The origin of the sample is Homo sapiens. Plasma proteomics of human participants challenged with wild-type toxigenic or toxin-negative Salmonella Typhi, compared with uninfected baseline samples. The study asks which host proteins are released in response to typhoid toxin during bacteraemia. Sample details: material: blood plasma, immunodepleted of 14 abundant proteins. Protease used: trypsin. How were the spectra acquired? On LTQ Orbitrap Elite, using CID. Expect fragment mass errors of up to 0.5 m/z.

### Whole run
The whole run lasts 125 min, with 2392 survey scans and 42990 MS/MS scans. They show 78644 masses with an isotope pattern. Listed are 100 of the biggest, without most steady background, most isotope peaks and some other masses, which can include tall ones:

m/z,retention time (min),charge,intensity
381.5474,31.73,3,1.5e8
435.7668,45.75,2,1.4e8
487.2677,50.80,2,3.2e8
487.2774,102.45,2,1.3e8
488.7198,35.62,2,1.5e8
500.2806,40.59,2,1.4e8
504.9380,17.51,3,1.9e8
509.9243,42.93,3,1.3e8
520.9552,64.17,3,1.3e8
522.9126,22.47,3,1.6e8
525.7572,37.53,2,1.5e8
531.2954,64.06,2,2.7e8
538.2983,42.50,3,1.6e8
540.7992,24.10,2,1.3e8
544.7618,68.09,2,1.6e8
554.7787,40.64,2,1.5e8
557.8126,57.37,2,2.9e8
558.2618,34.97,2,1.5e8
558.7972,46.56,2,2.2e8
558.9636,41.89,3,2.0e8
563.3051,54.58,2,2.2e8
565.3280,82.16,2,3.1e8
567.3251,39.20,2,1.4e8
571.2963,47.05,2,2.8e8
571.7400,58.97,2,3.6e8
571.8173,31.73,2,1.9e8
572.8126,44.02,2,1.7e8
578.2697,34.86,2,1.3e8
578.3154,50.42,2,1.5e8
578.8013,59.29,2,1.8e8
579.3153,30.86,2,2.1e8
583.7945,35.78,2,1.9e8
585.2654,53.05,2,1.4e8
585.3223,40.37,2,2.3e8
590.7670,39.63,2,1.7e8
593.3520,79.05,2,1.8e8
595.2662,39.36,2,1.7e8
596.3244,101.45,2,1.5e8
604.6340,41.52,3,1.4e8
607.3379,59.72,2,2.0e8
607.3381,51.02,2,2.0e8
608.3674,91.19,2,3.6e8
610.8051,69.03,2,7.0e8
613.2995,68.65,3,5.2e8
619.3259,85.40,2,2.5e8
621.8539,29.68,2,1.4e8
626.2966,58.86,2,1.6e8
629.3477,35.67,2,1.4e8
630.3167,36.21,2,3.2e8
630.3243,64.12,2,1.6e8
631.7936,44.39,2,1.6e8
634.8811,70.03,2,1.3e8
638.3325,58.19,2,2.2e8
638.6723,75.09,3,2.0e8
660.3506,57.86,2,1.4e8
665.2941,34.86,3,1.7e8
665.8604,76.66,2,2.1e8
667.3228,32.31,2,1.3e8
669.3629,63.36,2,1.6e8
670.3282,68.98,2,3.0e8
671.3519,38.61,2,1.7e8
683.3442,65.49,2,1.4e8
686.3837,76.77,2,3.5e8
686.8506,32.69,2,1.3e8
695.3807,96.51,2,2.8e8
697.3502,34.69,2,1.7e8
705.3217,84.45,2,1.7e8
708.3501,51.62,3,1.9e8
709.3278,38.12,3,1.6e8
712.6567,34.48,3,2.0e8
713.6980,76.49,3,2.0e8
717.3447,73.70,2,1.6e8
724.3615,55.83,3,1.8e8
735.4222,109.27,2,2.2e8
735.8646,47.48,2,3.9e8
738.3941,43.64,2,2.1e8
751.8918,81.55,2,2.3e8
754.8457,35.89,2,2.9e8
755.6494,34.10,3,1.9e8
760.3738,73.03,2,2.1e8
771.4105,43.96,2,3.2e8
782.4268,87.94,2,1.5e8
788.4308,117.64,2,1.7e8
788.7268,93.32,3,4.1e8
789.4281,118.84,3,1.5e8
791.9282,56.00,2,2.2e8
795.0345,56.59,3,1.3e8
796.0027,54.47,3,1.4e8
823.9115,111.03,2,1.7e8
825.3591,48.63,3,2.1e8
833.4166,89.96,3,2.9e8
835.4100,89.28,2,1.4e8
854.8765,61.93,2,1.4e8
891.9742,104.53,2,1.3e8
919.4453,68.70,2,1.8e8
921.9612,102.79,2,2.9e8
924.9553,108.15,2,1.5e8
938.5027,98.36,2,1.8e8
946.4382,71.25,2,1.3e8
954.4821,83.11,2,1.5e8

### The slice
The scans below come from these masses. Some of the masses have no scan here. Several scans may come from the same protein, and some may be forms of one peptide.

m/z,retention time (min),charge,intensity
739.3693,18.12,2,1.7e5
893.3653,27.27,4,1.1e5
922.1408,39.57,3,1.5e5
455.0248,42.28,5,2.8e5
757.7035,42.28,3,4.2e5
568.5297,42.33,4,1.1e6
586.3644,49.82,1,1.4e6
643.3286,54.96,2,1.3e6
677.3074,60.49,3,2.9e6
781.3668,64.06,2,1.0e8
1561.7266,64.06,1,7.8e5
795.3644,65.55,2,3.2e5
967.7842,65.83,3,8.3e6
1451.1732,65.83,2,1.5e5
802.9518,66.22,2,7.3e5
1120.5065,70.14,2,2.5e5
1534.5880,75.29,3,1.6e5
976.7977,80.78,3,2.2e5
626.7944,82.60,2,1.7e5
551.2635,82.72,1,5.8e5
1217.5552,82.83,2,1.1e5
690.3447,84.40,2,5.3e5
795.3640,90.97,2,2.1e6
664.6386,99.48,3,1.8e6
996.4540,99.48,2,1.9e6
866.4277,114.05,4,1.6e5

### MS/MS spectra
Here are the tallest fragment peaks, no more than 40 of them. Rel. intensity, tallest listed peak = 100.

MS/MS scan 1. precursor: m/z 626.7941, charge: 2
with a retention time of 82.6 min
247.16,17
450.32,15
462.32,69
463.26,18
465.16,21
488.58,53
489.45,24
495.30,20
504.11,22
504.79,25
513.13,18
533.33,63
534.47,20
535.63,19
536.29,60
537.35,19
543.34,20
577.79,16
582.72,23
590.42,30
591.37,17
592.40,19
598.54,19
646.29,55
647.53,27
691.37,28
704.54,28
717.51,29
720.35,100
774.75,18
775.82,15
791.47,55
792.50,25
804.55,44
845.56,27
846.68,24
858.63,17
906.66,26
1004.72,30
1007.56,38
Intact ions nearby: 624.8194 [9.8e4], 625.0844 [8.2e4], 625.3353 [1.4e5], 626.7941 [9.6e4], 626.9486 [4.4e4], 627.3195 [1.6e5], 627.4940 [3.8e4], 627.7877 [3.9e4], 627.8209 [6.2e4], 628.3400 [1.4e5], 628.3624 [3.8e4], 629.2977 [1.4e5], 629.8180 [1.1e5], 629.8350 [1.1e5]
Annotation:
m/z 462.32: y3
m/z 463.26: y3 iso1
m/z 465.16: b4
m/z 504.79: y9²⁺
m/z 533.33: y4
m/z 534.47: y4 iso1
m/z 536.29: b5
m/z 537.35: b5 iso1
m/z 646.29: y5
m/z 717.51: y6
m/z 720.35: b7
m/z 791.47: b8
m/z 792.50: b8 iso1
m/z 845.56: y8
Suggested sequence: (+27.99)-SEYGAALAWEK
Conf.: 0.85
Alternatives: something unlisted 0.15
From: Complement component C6 (C6, P13671)

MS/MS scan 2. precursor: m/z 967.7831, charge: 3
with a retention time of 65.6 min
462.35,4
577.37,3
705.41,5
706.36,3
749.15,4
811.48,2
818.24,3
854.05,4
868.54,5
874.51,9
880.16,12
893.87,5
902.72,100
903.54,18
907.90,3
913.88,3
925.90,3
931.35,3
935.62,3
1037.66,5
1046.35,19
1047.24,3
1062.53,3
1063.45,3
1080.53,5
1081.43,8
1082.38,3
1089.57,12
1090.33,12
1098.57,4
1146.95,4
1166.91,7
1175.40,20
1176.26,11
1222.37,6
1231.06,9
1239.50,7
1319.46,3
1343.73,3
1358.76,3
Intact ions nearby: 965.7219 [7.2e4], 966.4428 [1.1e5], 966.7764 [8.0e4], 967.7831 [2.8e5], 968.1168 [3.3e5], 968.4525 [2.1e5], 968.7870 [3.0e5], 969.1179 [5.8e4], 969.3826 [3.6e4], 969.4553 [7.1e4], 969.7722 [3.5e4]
Annotation:
m/z 462.35: y4
m/z 577.37: y5
m/z 749.15: y13²⁺
m/z 811.48: b7
m/z 854.05: y15²⁺
m/z 880.16: y23³⁺
m/z 902.72: y16²⁺
m/z 1046.35: y18²⁺
m/z 1081.43: b9-NH3
m/z 1082.38: b9-NH3 iso1
m/z 1089.57: y19²⁺
m/z 1098.57: b9
m/z 1146.95: y20²⁺
m/z 1175.40: y21²⁺
Suggested sequence: YTC(+57.02)QGNSWTPPISNSLTC(+57.02)EKDTLTK
Conf.: 0.99
From: Complement component C6 (C6, P13671)

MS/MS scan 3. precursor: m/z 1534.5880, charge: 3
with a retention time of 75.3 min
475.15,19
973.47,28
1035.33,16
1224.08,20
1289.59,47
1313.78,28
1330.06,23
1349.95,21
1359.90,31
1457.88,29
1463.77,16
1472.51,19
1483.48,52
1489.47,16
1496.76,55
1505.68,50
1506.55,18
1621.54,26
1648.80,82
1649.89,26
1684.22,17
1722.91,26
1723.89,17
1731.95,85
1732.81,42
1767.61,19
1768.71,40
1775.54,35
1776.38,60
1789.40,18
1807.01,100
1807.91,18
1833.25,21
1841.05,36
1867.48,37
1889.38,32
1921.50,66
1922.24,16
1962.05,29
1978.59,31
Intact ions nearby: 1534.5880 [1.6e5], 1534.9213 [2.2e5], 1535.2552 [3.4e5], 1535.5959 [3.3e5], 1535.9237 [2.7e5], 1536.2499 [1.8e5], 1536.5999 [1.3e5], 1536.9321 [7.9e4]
Annotation:
m/z 475.15: y4
m/z 973.47: y8
m/z 1035.33: b9-H2O
m/z 1289.59: y11
m/z 1496.76: y25²⁺
m/z 1505.68: y13
m/z 1506.55: y13 iso1
m/z 1722.91: y29-H2O²⁺
m/z 1731.95: y29²⁺
m/z 1767.61: y15
m/z 1775.54: y30²⁺
m/z 1841.05: y31²⁺
m/z 1962.05: b33-NH3²⁺
Suggested sequence: QSGSEC(+57.02)IC(+57.02)MSPEEDC(+57.02)SHHSEDLC(+57.02)VFDTDSNDYFTSPAC(+57.02)K
Conf.: 0.60
Alternatives: something unlisted 0.40
From: Complement component C6 (C6, P13671), if the peptide is right

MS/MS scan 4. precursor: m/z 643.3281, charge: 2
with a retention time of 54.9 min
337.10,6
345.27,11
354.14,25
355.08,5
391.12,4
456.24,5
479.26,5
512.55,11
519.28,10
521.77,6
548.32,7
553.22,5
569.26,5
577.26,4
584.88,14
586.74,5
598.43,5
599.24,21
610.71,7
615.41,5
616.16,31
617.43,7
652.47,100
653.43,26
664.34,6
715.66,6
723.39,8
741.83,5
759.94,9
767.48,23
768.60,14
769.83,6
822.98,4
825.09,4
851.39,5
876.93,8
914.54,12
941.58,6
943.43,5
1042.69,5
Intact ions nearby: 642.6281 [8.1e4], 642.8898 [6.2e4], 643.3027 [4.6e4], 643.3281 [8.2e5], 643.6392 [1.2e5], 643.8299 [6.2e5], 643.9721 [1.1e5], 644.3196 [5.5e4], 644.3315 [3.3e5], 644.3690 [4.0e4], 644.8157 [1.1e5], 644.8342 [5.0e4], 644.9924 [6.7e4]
Annotation:
m/z 345.27: y3
m/z 354.14: b3-H2O
m/z 519.28: b4
m/z 616.16: b5-H2O
m/z 652.47: y6
m/z 653.43: y6 iso1
m/z 767.48: y7
m/z 768.60: y7 iso1
m/z 914.54: y8
m/z 941.58: b8
m/z 1042.69: y9
Suggested sequence: ENQFDPPIVAR
Conf.: 0.99
From: Coagulation factor V (F5, P12259)

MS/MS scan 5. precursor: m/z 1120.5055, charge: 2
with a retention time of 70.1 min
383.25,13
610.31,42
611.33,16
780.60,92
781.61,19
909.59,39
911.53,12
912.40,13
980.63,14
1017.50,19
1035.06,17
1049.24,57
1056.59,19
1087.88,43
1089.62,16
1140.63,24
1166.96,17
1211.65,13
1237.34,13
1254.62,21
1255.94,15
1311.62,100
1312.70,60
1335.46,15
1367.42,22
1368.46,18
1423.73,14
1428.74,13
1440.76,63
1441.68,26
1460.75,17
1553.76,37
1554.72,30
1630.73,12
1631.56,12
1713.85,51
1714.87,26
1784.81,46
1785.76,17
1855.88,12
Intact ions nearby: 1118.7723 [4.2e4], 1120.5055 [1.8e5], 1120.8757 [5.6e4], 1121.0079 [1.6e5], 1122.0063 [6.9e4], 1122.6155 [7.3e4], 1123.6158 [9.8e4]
Annotation:
m/z 610.31: y5
m/z 611.33: y5 iso1
m/z 780.60: y7
m/z 781.61: y7 iso1
m/z 909.59: y8
m/z 911.53: b8-H2O
m/z 912.40: b8-NH3
m/z 980.63: y9
m/z 1049.24: y19²⁺
m/z 1140.63: y10
m/z 1254.62: y11
m/z 1311.62: y12
m/z 1312.70: y12 iso1
m/z 1423.73: y13-NH3
m/z 1440.76: y13
m/z 1441.68: y13 iso1
m/z 1460.75: b13
m/z 1553.76: y14
m/z 1554.72: y14 iso1
m/z 1630.73: b15
m/z 1631.56: b15 iso1
m/z 1713.85: y15
m/z 1714.87: y15 iso1
m/z 1784.81: y16
m/z 1785.76: y16 iso1
m/z 1855.88: y17
Suggested sequence: (+27.99)-DKLAAC(+57.02)LEGNC(+57.02)AEGLGTNYR
Conf.: 0.80
Alternatives: DK(+27.99)LAAC(+57.02)LEGNC(+57.02)AEGLGTNYR 0.10
From: Prothrombin (F2, P00734)

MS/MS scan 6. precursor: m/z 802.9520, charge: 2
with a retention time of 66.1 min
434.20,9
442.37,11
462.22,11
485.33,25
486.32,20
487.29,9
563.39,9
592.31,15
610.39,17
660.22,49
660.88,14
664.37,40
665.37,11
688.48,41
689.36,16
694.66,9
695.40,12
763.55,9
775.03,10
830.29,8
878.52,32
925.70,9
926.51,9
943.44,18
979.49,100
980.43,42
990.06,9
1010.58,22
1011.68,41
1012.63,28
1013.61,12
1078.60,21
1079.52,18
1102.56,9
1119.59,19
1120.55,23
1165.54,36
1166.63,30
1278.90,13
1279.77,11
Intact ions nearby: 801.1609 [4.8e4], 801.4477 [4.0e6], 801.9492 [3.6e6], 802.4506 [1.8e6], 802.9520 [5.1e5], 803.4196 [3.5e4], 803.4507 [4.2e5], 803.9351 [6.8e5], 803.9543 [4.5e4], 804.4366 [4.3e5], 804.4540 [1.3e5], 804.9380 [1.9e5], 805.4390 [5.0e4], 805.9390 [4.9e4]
Annotation:
m/z 485.33: b4
m/z 1102.56: y10-H2O
m/z 1120.55: y10
Suggested sequence: (+27.99)-SLQKFGSITNQLLK
Conf.: 0.25
Alternatives: S(+27.99)LQKFGSITNQLLK 0.05; something unlisted 0.70
From: Nesprin-1 (SYNE1, Q8NF91), if the peptide is right

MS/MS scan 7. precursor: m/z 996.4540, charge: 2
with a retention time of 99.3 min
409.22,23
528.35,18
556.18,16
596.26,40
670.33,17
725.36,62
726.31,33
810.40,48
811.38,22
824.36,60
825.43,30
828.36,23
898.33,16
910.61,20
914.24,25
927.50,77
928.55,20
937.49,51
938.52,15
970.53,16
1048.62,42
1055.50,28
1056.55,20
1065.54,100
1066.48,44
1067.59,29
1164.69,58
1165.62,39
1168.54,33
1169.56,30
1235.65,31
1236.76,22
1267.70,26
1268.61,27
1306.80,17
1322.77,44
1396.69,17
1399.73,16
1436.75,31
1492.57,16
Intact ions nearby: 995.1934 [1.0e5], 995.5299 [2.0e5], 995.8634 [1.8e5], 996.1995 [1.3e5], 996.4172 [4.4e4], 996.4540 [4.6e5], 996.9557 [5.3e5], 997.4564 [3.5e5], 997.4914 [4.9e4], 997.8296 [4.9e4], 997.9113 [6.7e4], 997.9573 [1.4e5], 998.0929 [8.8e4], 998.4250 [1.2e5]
Annotation:
m/z 409.22: b3
m/z 528.35: a4 or b9²⁺
m/z 556.18: b4
m/z 596.26: y4
m/z 670.33: b5
m/z 725.36: y5
m/z 726.31: y5 iso1
m/z 810.40: b7-H2O
m/z 824.36: y6
m/z 825.43: y6 iso1
m/z 828.36: b7
m/z 914.24: y15²⁺
m/z 927.50: b8
m/z 928.55: b8 iso1
m/z 937.49: y7
m/z 938.52: y7 iso1
m/z 1055.50: b9
m/z 1056.55: b9 iso1
m/z 1065.54: y8
m/z 1066.48: y8 iso1
m/z 1164.69: y9
m/z 1165.62: y9 iso1
m/z 1168.54: b10
m/z 1169.56: b10 iso1
m/z 1235.65: y10
m/z 1236.76: y10 iso1
m/z 1267.70: b11
m/z 1322.77: y11
m/z 1396.69: b12
m/z 1436.75: y12
Suggested sequence: (+27.99)-HQDFNSAVQLVENFC(+57.02)R
Conf.: 0.85
Alternatives: something unlisted 0.15
From: Prothrombin (F2, P00734)

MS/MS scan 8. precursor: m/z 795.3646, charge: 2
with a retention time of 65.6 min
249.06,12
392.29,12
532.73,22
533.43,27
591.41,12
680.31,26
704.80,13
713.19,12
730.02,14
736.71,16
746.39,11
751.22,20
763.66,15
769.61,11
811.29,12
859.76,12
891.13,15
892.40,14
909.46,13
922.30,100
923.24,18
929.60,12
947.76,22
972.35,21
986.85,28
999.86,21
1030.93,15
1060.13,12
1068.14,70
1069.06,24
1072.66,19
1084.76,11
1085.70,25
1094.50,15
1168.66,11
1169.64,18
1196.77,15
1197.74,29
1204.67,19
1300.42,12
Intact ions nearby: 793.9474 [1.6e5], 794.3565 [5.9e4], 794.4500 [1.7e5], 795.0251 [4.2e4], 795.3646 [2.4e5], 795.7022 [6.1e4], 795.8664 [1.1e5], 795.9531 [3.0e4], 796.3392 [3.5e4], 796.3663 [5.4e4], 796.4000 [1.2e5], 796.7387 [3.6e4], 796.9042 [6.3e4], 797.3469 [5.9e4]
Annotation:
m/z 533.43: y4
m/z 680.31: y5
m/z 892.40: b8-H2O or y7-NH3
m/z 909.46: y7
m/z 1072.66: y8
m/z 1204.67: b10
Suggested sequence: (+27.99)-TATSEYQTFFNPR
Conf.: 0.30
Alternatives: something unlisted 0.70
From: Prothrombin (F2, P00734), if the peptide is right

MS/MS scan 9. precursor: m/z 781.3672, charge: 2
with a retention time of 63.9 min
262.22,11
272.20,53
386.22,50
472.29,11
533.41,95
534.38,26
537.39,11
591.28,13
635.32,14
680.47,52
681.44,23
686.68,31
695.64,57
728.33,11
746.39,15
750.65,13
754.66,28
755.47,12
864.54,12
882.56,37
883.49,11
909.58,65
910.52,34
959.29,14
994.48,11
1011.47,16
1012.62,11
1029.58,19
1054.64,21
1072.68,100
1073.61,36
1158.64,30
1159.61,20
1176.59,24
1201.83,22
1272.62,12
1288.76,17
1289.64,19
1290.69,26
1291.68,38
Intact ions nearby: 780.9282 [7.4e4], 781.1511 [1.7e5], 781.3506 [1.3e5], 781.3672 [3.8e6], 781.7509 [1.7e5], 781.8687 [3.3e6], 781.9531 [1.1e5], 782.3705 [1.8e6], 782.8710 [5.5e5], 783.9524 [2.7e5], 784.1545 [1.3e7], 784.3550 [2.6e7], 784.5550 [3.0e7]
Annotation:
m/z 272.20: y2
m/z 386.22: y3
m/z 472.29: b5-H2O
m/z 533.41: y4
m/z 534.38: y4 iso1
m/z 635.32: b6-H2O
m/z 680.47: y5
m/z 681.44: y5 iso1
m/z 695.64: y11²⁺
m/z 864.54: b8-H2O
m/z 882.56: b8
m/z 883.49: b8 iso1
m/z 909.58: y7
m/z 910.52: y7 iso1
m/z 1011.47: b9-H2O
m/z 1012.62: b9-H2O iso1
m/z 1029.58: b9
m/z 1054.64: y8-H2O
m/z 1072.68: y8
m/z 1073.61: y8 iso1
m/z 1158.64: b10-H2O
m/z 1176.59: b10
m/z 1201.83: y9
m/z 1272.62: b11-H2O
m/z 1288.76: y10
m/z 1290.69: b11
Suggested sequence: TATSEYQTFFNPR
Conf.: 0.99
From: Prothrombin (F2, P00734)

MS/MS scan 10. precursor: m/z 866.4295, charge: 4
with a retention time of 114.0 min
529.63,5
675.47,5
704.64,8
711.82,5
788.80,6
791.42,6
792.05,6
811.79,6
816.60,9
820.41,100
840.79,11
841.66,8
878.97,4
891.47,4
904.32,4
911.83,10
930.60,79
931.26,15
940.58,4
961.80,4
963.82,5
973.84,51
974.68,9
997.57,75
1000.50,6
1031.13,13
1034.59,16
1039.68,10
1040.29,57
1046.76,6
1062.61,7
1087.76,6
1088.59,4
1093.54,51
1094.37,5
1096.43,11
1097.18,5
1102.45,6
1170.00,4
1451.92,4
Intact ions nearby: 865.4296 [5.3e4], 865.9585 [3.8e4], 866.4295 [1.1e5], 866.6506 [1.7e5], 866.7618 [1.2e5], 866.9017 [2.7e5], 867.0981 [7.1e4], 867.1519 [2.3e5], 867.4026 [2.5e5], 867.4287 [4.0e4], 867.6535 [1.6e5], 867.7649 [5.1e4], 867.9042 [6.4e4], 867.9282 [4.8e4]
Annotation: no assignments
Suggested sequence: no confident match

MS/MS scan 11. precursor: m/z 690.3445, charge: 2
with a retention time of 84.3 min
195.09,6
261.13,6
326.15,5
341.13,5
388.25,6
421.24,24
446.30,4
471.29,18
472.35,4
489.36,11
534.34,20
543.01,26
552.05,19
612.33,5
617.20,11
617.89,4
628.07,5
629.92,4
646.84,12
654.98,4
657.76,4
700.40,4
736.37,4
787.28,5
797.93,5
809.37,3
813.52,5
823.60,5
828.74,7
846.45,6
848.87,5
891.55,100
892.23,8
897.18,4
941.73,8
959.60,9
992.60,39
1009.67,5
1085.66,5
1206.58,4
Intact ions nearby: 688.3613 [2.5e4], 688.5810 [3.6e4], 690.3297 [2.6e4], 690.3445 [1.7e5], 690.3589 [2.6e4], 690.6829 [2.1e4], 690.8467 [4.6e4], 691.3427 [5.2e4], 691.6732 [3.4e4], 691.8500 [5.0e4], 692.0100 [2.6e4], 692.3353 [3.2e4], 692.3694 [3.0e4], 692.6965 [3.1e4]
Annotation:
m/z 388.25: b4
m/z 421.24: y3
m/z 446.30: y7²⁺
m/z 471.29: b5-H2O
m/z 489.36: b5
m/z 534.34: y4
m/z 552.05: y9-H2O²⁺
m/z 654.98: y11²⁺
m/z 846.45: b8
m/z 891.55: y7
m/z 959.60: b9
m/z 992.60: y8
Suggested sequence: AGMQTPFLIMDR
Conf.: 0.90
From: Coagulation factor V (F5, P12259)

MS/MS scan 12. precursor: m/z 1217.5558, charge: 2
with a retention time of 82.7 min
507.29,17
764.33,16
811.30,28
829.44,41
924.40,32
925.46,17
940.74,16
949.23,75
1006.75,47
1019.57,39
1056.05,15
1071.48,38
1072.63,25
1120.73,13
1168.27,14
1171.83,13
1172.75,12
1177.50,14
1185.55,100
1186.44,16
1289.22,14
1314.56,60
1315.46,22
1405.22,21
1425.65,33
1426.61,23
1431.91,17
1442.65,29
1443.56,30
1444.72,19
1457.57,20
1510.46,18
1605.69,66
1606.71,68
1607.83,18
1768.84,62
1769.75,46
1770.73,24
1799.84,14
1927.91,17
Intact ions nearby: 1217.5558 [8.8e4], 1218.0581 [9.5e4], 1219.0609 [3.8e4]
Annotation:
m/z 507.29: y4
m/z 764.33: y6
m/z 811.30: b7-H2O
m/z 829.44: b7
m/z 924.40: y7
m/z 925.46: y7 iso1
m/z 949.23: y14²⁺
m/z 1006.75: y15²⁺
m/z 1056.05: y16²⁺
m/z 1071.48: y8
m/z 1072.63: y8 iso1
m/z 1120.73: b9
m/z 1185.55: y9
m/z 1186.44: y9 iso1
m/z 1314.56: y10
m/z 1315.46: y10 iso1
m/z 1442.65: y11
m/z 1443.56: y11 iso1
m/z 1605.69: y12
m/z 1606.71: y12 iso1
m/z 1768.84: y13
m/z 1769.75: y13 iso1
m/z 1799.84: b14
m/z 1927.91: b15
Suggested sequence: (-17.03)-QIVVDKYYQENFC(+57.02)EQIC(+57.02)SK
Conf.: 0.99
From: Complement component C6 (C6, P13671)

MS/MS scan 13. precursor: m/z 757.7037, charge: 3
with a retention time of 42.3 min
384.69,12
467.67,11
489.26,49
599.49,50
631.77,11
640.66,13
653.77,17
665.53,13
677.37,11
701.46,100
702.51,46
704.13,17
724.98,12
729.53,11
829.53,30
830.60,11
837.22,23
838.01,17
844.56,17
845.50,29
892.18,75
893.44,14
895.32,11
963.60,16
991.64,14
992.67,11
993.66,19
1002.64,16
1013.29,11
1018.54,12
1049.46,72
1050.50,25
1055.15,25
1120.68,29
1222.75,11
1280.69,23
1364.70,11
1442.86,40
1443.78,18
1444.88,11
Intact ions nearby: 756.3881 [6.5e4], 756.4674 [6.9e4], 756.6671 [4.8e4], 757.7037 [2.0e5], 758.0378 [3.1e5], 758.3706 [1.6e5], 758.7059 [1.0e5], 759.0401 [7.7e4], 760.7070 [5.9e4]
Annotation:
m/z 489.26: y4
m/z 599.49: b5
m/z 640.66: b11²⁺ or y11²⁺
m/z 701.46: y6
m/z 702.51: y6 iso1
m/z 829.53: y7
m/z 830.60: y7 iso1
m/z 837.22: y14²⁺
m/z 844.56: b7
m/z 892.18: b15²⁺
m/z 963.60: a8
m/z 991.64: b8
m/z 1049.46: b18²⁺ or y9
m/z 1120.68: y10
m/z 1222.75: b10
m/z 1280.69: y11
m/z 1442.86: b12
m/z 1443.78: b12 iso1
Suggested sequence: IRITDNMFC(+57.02)AGYKPDEGKR
Conf.: 0.99
From: Prothrombin (F2, P00734)

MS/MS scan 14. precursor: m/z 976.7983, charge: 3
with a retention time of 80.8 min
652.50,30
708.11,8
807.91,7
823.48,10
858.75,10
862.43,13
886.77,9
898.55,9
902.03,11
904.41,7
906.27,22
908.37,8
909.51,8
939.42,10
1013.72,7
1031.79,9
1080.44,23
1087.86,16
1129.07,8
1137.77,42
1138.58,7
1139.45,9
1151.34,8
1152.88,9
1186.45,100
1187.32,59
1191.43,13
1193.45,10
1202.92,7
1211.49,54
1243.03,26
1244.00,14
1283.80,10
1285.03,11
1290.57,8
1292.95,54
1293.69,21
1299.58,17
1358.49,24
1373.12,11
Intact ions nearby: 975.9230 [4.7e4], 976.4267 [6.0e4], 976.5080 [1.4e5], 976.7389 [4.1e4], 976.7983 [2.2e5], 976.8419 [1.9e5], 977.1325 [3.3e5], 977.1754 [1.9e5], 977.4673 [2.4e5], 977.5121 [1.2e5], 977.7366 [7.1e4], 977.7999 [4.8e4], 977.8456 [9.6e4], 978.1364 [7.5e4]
Annotation:
m/z 652.50: y6
m/z 708.11: y12²⁺
m/z 807.91: y22³⁺
m/z 858.75: y15²⁺
m/z 886.77: b16²⁺
m/z 1080.44: y20²⁺
m/z 1137.77: y21²⁺
m/z 1139.45: b20²⁺ or y10-H2O
m/z 1211.49: y22²⁺
m/z 1283.80: b23-H2O²⁺ or y23-H2O²⁺
m/z 1292.95: y23²⁺ or b23²⁺
m/z 1358.49: y24²⁺
Suggested sequence: NVMYFNGNSDASTIKEN(+0.98)QFDPPIVAR
Conf.: 0.15
Alternatives: NVMYFN(+0.98)GNSDASTIKENQFDPPIVAR 0.10; NVMYFNGNSDASTIKENQ(+0.98)FDPPIVAR 0.05; something unlisted 0.70
From: Coagulation factor V (F5, P12259), if the peptide is right

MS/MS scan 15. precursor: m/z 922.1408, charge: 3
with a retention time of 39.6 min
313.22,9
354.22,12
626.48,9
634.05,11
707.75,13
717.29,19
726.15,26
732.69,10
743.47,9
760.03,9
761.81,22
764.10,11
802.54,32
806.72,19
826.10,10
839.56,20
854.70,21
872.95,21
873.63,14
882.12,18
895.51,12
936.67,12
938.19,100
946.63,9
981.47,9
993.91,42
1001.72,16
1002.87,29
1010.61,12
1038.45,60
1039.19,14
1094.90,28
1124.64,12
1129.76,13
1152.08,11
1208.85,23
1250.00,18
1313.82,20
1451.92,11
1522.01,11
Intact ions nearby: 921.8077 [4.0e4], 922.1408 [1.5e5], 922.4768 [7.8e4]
Annotation:
m/z 626.48: y18³⁺
m/z 743.47: b7-NH3
m/z 761.81: y15²⁺
m/z 802.54: y8
m/z 806.72: y23³⁺
m/z 826.10: y16²⁺
m/z 839.56: y24³⁺
m/z 873.63: y9
m/z 946.63: b17²⁺
m/z 1001.72: y10
m/z 1038.45: y20²⁺
m/z 1152.08: y22²⁺
m/z 1313.82: b12
m/z 1451.92: y14
Suggested sequence: FTVNNLAEPQKAPSHQ(+0.98)QATTAGSPLR
Conf.: 0.45
Alternatives: FTVNNLAEPQKAPSHQQATTAGSPLR isolated at M+1 0.15; FTVNNLAEPQKAPSHQQ(+0.98)ATTAGSPLR 0.05; something unlisted 0.35
From: Coagulation factor V (F5, P12259), if the peptide is right

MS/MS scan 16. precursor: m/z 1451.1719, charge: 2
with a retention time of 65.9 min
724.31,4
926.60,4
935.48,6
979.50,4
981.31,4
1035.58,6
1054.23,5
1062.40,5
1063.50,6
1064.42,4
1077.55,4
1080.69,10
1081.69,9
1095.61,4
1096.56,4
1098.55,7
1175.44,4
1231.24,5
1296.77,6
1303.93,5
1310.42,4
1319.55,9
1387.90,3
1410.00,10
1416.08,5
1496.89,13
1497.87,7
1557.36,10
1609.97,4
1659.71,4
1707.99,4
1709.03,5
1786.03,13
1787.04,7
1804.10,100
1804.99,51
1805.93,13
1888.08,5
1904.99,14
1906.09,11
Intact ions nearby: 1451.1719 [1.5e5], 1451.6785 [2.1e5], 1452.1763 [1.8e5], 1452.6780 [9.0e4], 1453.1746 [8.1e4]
Annotation:
m/z 724.31: b6
m/z 979.50: b8-H2O
m/z 1080.69: b9-H2O or y19-H2O²⁺
m/z 1095.61: y9
m/z 1098.55: b9
m/z 1175.44: y21²⁺
m/z 1310.42: y23-H2O²⁺
m/z 1319.55: y23²⁺
m/z 1410.00: y12
m/z 1496.89: y13
m/z 1497.87: y13 iso1
m/z 1609.97: y14
m/z 1786.03: y16-H2O
m/z 1804.10: y16
m/z 1804.99: y16 iso1
m/z 1888.08: y17-NH3
m/z 1904.99: y17
m/z 1906.09: y17 iso1
Suggested sequence: YTC(+57.02)QGNSWTPPISNSLTC(+57.02)EKDTLTK
Conf.: 0.90
From: Complement component C6 (C6, P13671)

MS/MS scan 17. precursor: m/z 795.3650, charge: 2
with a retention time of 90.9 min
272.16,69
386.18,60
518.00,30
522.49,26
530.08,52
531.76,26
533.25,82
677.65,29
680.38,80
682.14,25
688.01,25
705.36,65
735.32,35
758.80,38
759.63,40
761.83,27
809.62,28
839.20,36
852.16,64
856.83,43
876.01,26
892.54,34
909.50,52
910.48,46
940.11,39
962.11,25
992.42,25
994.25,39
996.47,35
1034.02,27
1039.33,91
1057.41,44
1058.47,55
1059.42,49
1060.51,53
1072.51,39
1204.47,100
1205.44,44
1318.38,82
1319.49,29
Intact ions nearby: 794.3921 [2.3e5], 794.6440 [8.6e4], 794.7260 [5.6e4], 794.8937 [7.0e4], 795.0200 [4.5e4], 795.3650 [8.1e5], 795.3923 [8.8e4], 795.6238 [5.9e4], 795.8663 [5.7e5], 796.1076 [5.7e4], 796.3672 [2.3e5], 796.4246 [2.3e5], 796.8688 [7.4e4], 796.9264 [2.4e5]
Compared with scan 9, the neutral mass is about 28.00 Da heavier. Shared peaks include that scan's y2, y3, y4, y5, y7 and y8. Shifted by that mass: scan 9's b9 to 1057.41, b10 to 1204.47.
Annotation:
m/z 272.16: y2
m/z 386.18: y3
m/z 518.00: b5
m/z 533.25: y4
m/z 680.38: y5
m/z 909.50: y7
m/z 1057.41: b9
m/z 1072.51: y8
m/z 1204.47: b10
m/z 1205.44: b10 iso1
Suggested sequence: (+27.99)-TATSEYQTFFNPR
Conf.: 0.85
Alternatives: something unlisted 0.15
From: Prothrombin (F2, P00734)

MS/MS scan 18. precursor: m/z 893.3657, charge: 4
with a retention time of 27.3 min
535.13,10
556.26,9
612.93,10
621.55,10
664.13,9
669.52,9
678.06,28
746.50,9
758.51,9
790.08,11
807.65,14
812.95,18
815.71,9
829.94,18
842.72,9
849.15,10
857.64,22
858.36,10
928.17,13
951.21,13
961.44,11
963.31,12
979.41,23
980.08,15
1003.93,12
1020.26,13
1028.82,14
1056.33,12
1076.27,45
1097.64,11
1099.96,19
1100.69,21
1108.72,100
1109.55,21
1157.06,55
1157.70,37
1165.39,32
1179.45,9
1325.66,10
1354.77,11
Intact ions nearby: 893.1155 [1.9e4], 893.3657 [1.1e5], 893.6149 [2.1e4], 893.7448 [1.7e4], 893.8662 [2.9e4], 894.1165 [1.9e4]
Annotation:
m/z 621.55: b10²⁺
m/z 678.06: b11²⁺
m/z 807.65: b13²⁺
m/z 979.41: y17²⁺
m/z 1028.82: y18²⁺
m/z 1108.72: b28³⁺ or y19²⁺
m/z 1165.39: y20²⁺
m/z 1325.66: y11
m/z 1354.77: b11
Suggested sequence: NC(+57.02)ETHKDDQLIC(+57.02)VNEN(+0.98)GGC(+57.02)EQYC(+57.02)SDHTGTK
Conf.: 0.40
Alternatives: NC(+57.02)ETHKDDQLIC(+57.02)VNENGGC(+57.02)EQYC(+57.02)SDHTGTK isolated at M+1 0.35; NC(+57.02)ETHKDDQLIC(+57.02)VN(+0.98)ENGGC(+57.02)EQYC(+57.02)SDHTGTK 0.05; something unlisted 0.20
From: Coagulation factor VII (F7, P08709)

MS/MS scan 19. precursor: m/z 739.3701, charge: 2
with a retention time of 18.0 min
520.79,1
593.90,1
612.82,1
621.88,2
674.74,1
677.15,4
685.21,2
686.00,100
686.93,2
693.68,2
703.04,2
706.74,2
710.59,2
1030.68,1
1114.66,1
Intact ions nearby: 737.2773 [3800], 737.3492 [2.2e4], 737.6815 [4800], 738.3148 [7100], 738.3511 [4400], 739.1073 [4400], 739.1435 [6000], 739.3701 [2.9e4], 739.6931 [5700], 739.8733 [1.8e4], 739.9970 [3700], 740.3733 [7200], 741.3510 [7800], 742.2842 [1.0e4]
Annotation:
m/z 621.88: b14-H2O²⁺
m/z 686.00: b8
m/z 686.93: b8 iso1
Suggested sequence: AGTKAAEGVSAADMAK
Conf.: 0.60
Alternatives: something unlisted 0.40
From: RNA-binding protein 28 (RBM28, Q9NW13), if the peptide is right

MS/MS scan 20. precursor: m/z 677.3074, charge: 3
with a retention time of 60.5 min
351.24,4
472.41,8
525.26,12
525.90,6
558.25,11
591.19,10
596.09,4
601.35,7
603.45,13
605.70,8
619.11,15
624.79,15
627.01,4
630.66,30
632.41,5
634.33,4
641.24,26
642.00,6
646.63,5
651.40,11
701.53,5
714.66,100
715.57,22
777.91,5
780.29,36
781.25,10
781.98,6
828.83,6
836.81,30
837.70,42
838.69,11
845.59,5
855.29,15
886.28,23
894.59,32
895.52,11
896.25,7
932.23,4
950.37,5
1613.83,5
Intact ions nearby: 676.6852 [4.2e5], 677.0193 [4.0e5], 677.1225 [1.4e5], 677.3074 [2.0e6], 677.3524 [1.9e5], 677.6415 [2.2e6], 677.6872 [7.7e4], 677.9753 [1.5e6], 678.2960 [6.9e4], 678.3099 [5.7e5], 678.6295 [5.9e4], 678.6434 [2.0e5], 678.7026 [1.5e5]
Annotation:
m/z 351.24: y6²⁺
m/z 472.41: b4 or y4-NH3
m/z 525.26: y9²⁺
m/z 558.25: y14³⁺
m/z 601.35: b10²⁺
m/z 603.45: b5
m/z 630.66: y16³⁺
m/z 641.24: y11²⁺
m/z 701.53: y6
m/z 714.66: y12²⁺
m/z 780.29: y13²⁺
m/z 836.81: y14²⁺
m/z 855.29: b15-H2O²⁺
m/z 894.59: y15²⁺
Suggested sequence: (+27.99)-ITDNMFC(+57.02)AGYKPDEGKR
Conf.: 0.40
Alternatives: something unlisted 0.60
From: Prothrombin (F2, P00734), if the peptide is right

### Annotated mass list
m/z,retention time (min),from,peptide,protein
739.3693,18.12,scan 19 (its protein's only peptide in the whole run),AGTKAAEGVSAADMAK (uncertain),"RBM28, if the peptide is right (rests on one peptide)"
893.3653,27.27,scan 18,NC(+57.02)ETHKDDQLIC(+57.02)VNEN(+0.98)GGC(+57.02)EQYC(+57.02)SDHTGTK (modification uncertain),F7
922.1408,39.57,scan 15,FTVNNLAEPQKAPSHQ(+0.98)QATTAGSPLR (only a guess),"F5, if the peptide is right"
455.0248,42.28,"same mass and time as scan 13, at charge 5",IRITDNMFC(+57.02)AGYKPDEGKR,F2
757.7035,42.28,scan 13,IRITDNMFC(+57.02)AGYKPDEGKR,F2
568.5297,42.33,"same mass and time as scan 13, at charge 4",IRITDNMFC(+57.02)AGYKPDEGKR,F2
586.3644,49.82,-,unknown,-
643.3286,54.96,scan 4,ENQFDPPIVAR,F5
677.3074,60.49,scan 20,(+27.99)-ITDNMFC(+57.02)AGYKPDEGKR (only a guess),"F2, if the peptide is right"
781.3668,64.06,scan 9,TATSEYQTFFNPR,F2
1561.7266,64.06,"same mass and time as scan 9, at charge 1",TATSEYQTFFNPR,F2
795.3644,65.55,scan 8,(+27.99)-TATSEYQTFFNPR (only a guess),"F2, if the peptide is right"
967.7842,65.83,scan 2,YTC(+57.02)QGNSWTPPISNSLTC(+57.02)EKDTLTK,C6
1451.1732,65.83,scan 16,YTC(+57.02)QGNSWTPPISNSLTC(+57.02)EKDTLTK,C6
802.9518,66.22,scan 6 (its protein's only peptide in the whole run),(+27.99)-SLQKFGSITNQLLK (only a guess),"SYNE1, if the peptide is right (rests on one peptide)"
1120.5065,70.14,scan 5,(+27.99)-DKLAAC(+57.02)LEGNC(+57.02)AEGLGTNYR (site uncertain),F2
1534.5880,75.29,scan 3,QSGSEC(+57.02)IC(+57.02)MSPEEDC(+57.02)SHHSEDLC(+57.02)VFDTDSNDYFTSPAC(+57.02)K (uncertain),"C6, if the peptide is right"
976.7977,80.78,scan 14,NVMYFNGNSDASTIKEN(+0.98)QFDPPIVAR (only a guess),"F5, if the peptide is right"
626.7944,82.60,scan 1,(+27.99)-SEYGAALAWEK,C6
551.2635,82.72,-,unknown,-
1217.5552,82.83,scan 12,(-17.03)-QIVVDKYYQENFC(+57.02)EQIC(+57.02)SK,C6
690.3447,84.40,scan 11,AGMQTPFLIMDR,F5
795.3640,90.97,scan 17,(+27.99)-TATSEYQTFFNPR,F2
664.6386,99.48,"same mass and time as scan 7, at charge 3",(+27.99)-HQDFNSAVQLVENFC(+57.02)R,F2
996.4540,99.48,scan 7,(+27.99)-HQDFNSAVQLVENFC(+57.02)R,F2
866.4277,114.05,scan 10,unknown,-

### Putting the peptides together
- Scans 1, 2, 12 and 16: 3 peptides of Complement component C6 (C6, P13671). These scans cover residues 49-67, 449-459 and 744-768 of its 934 residues. Scan 3 may belong here too.
- Scans 4 and 11: 2 peptides of Coagulation factor V (F5, P12259). These scans cover residues 1894-1905 and 2029-2039 of its 2224 residues. Scans 14 and 15 may belong here too.
- Scans 5, 7, 9, 13 and 17: 4 peptides of Prothrombin (F2, P00734). These scans cover residues 98-117, 248-263, 315-327 and 542-560 of its 622 residues. Scans 8 and 20 may belong here too.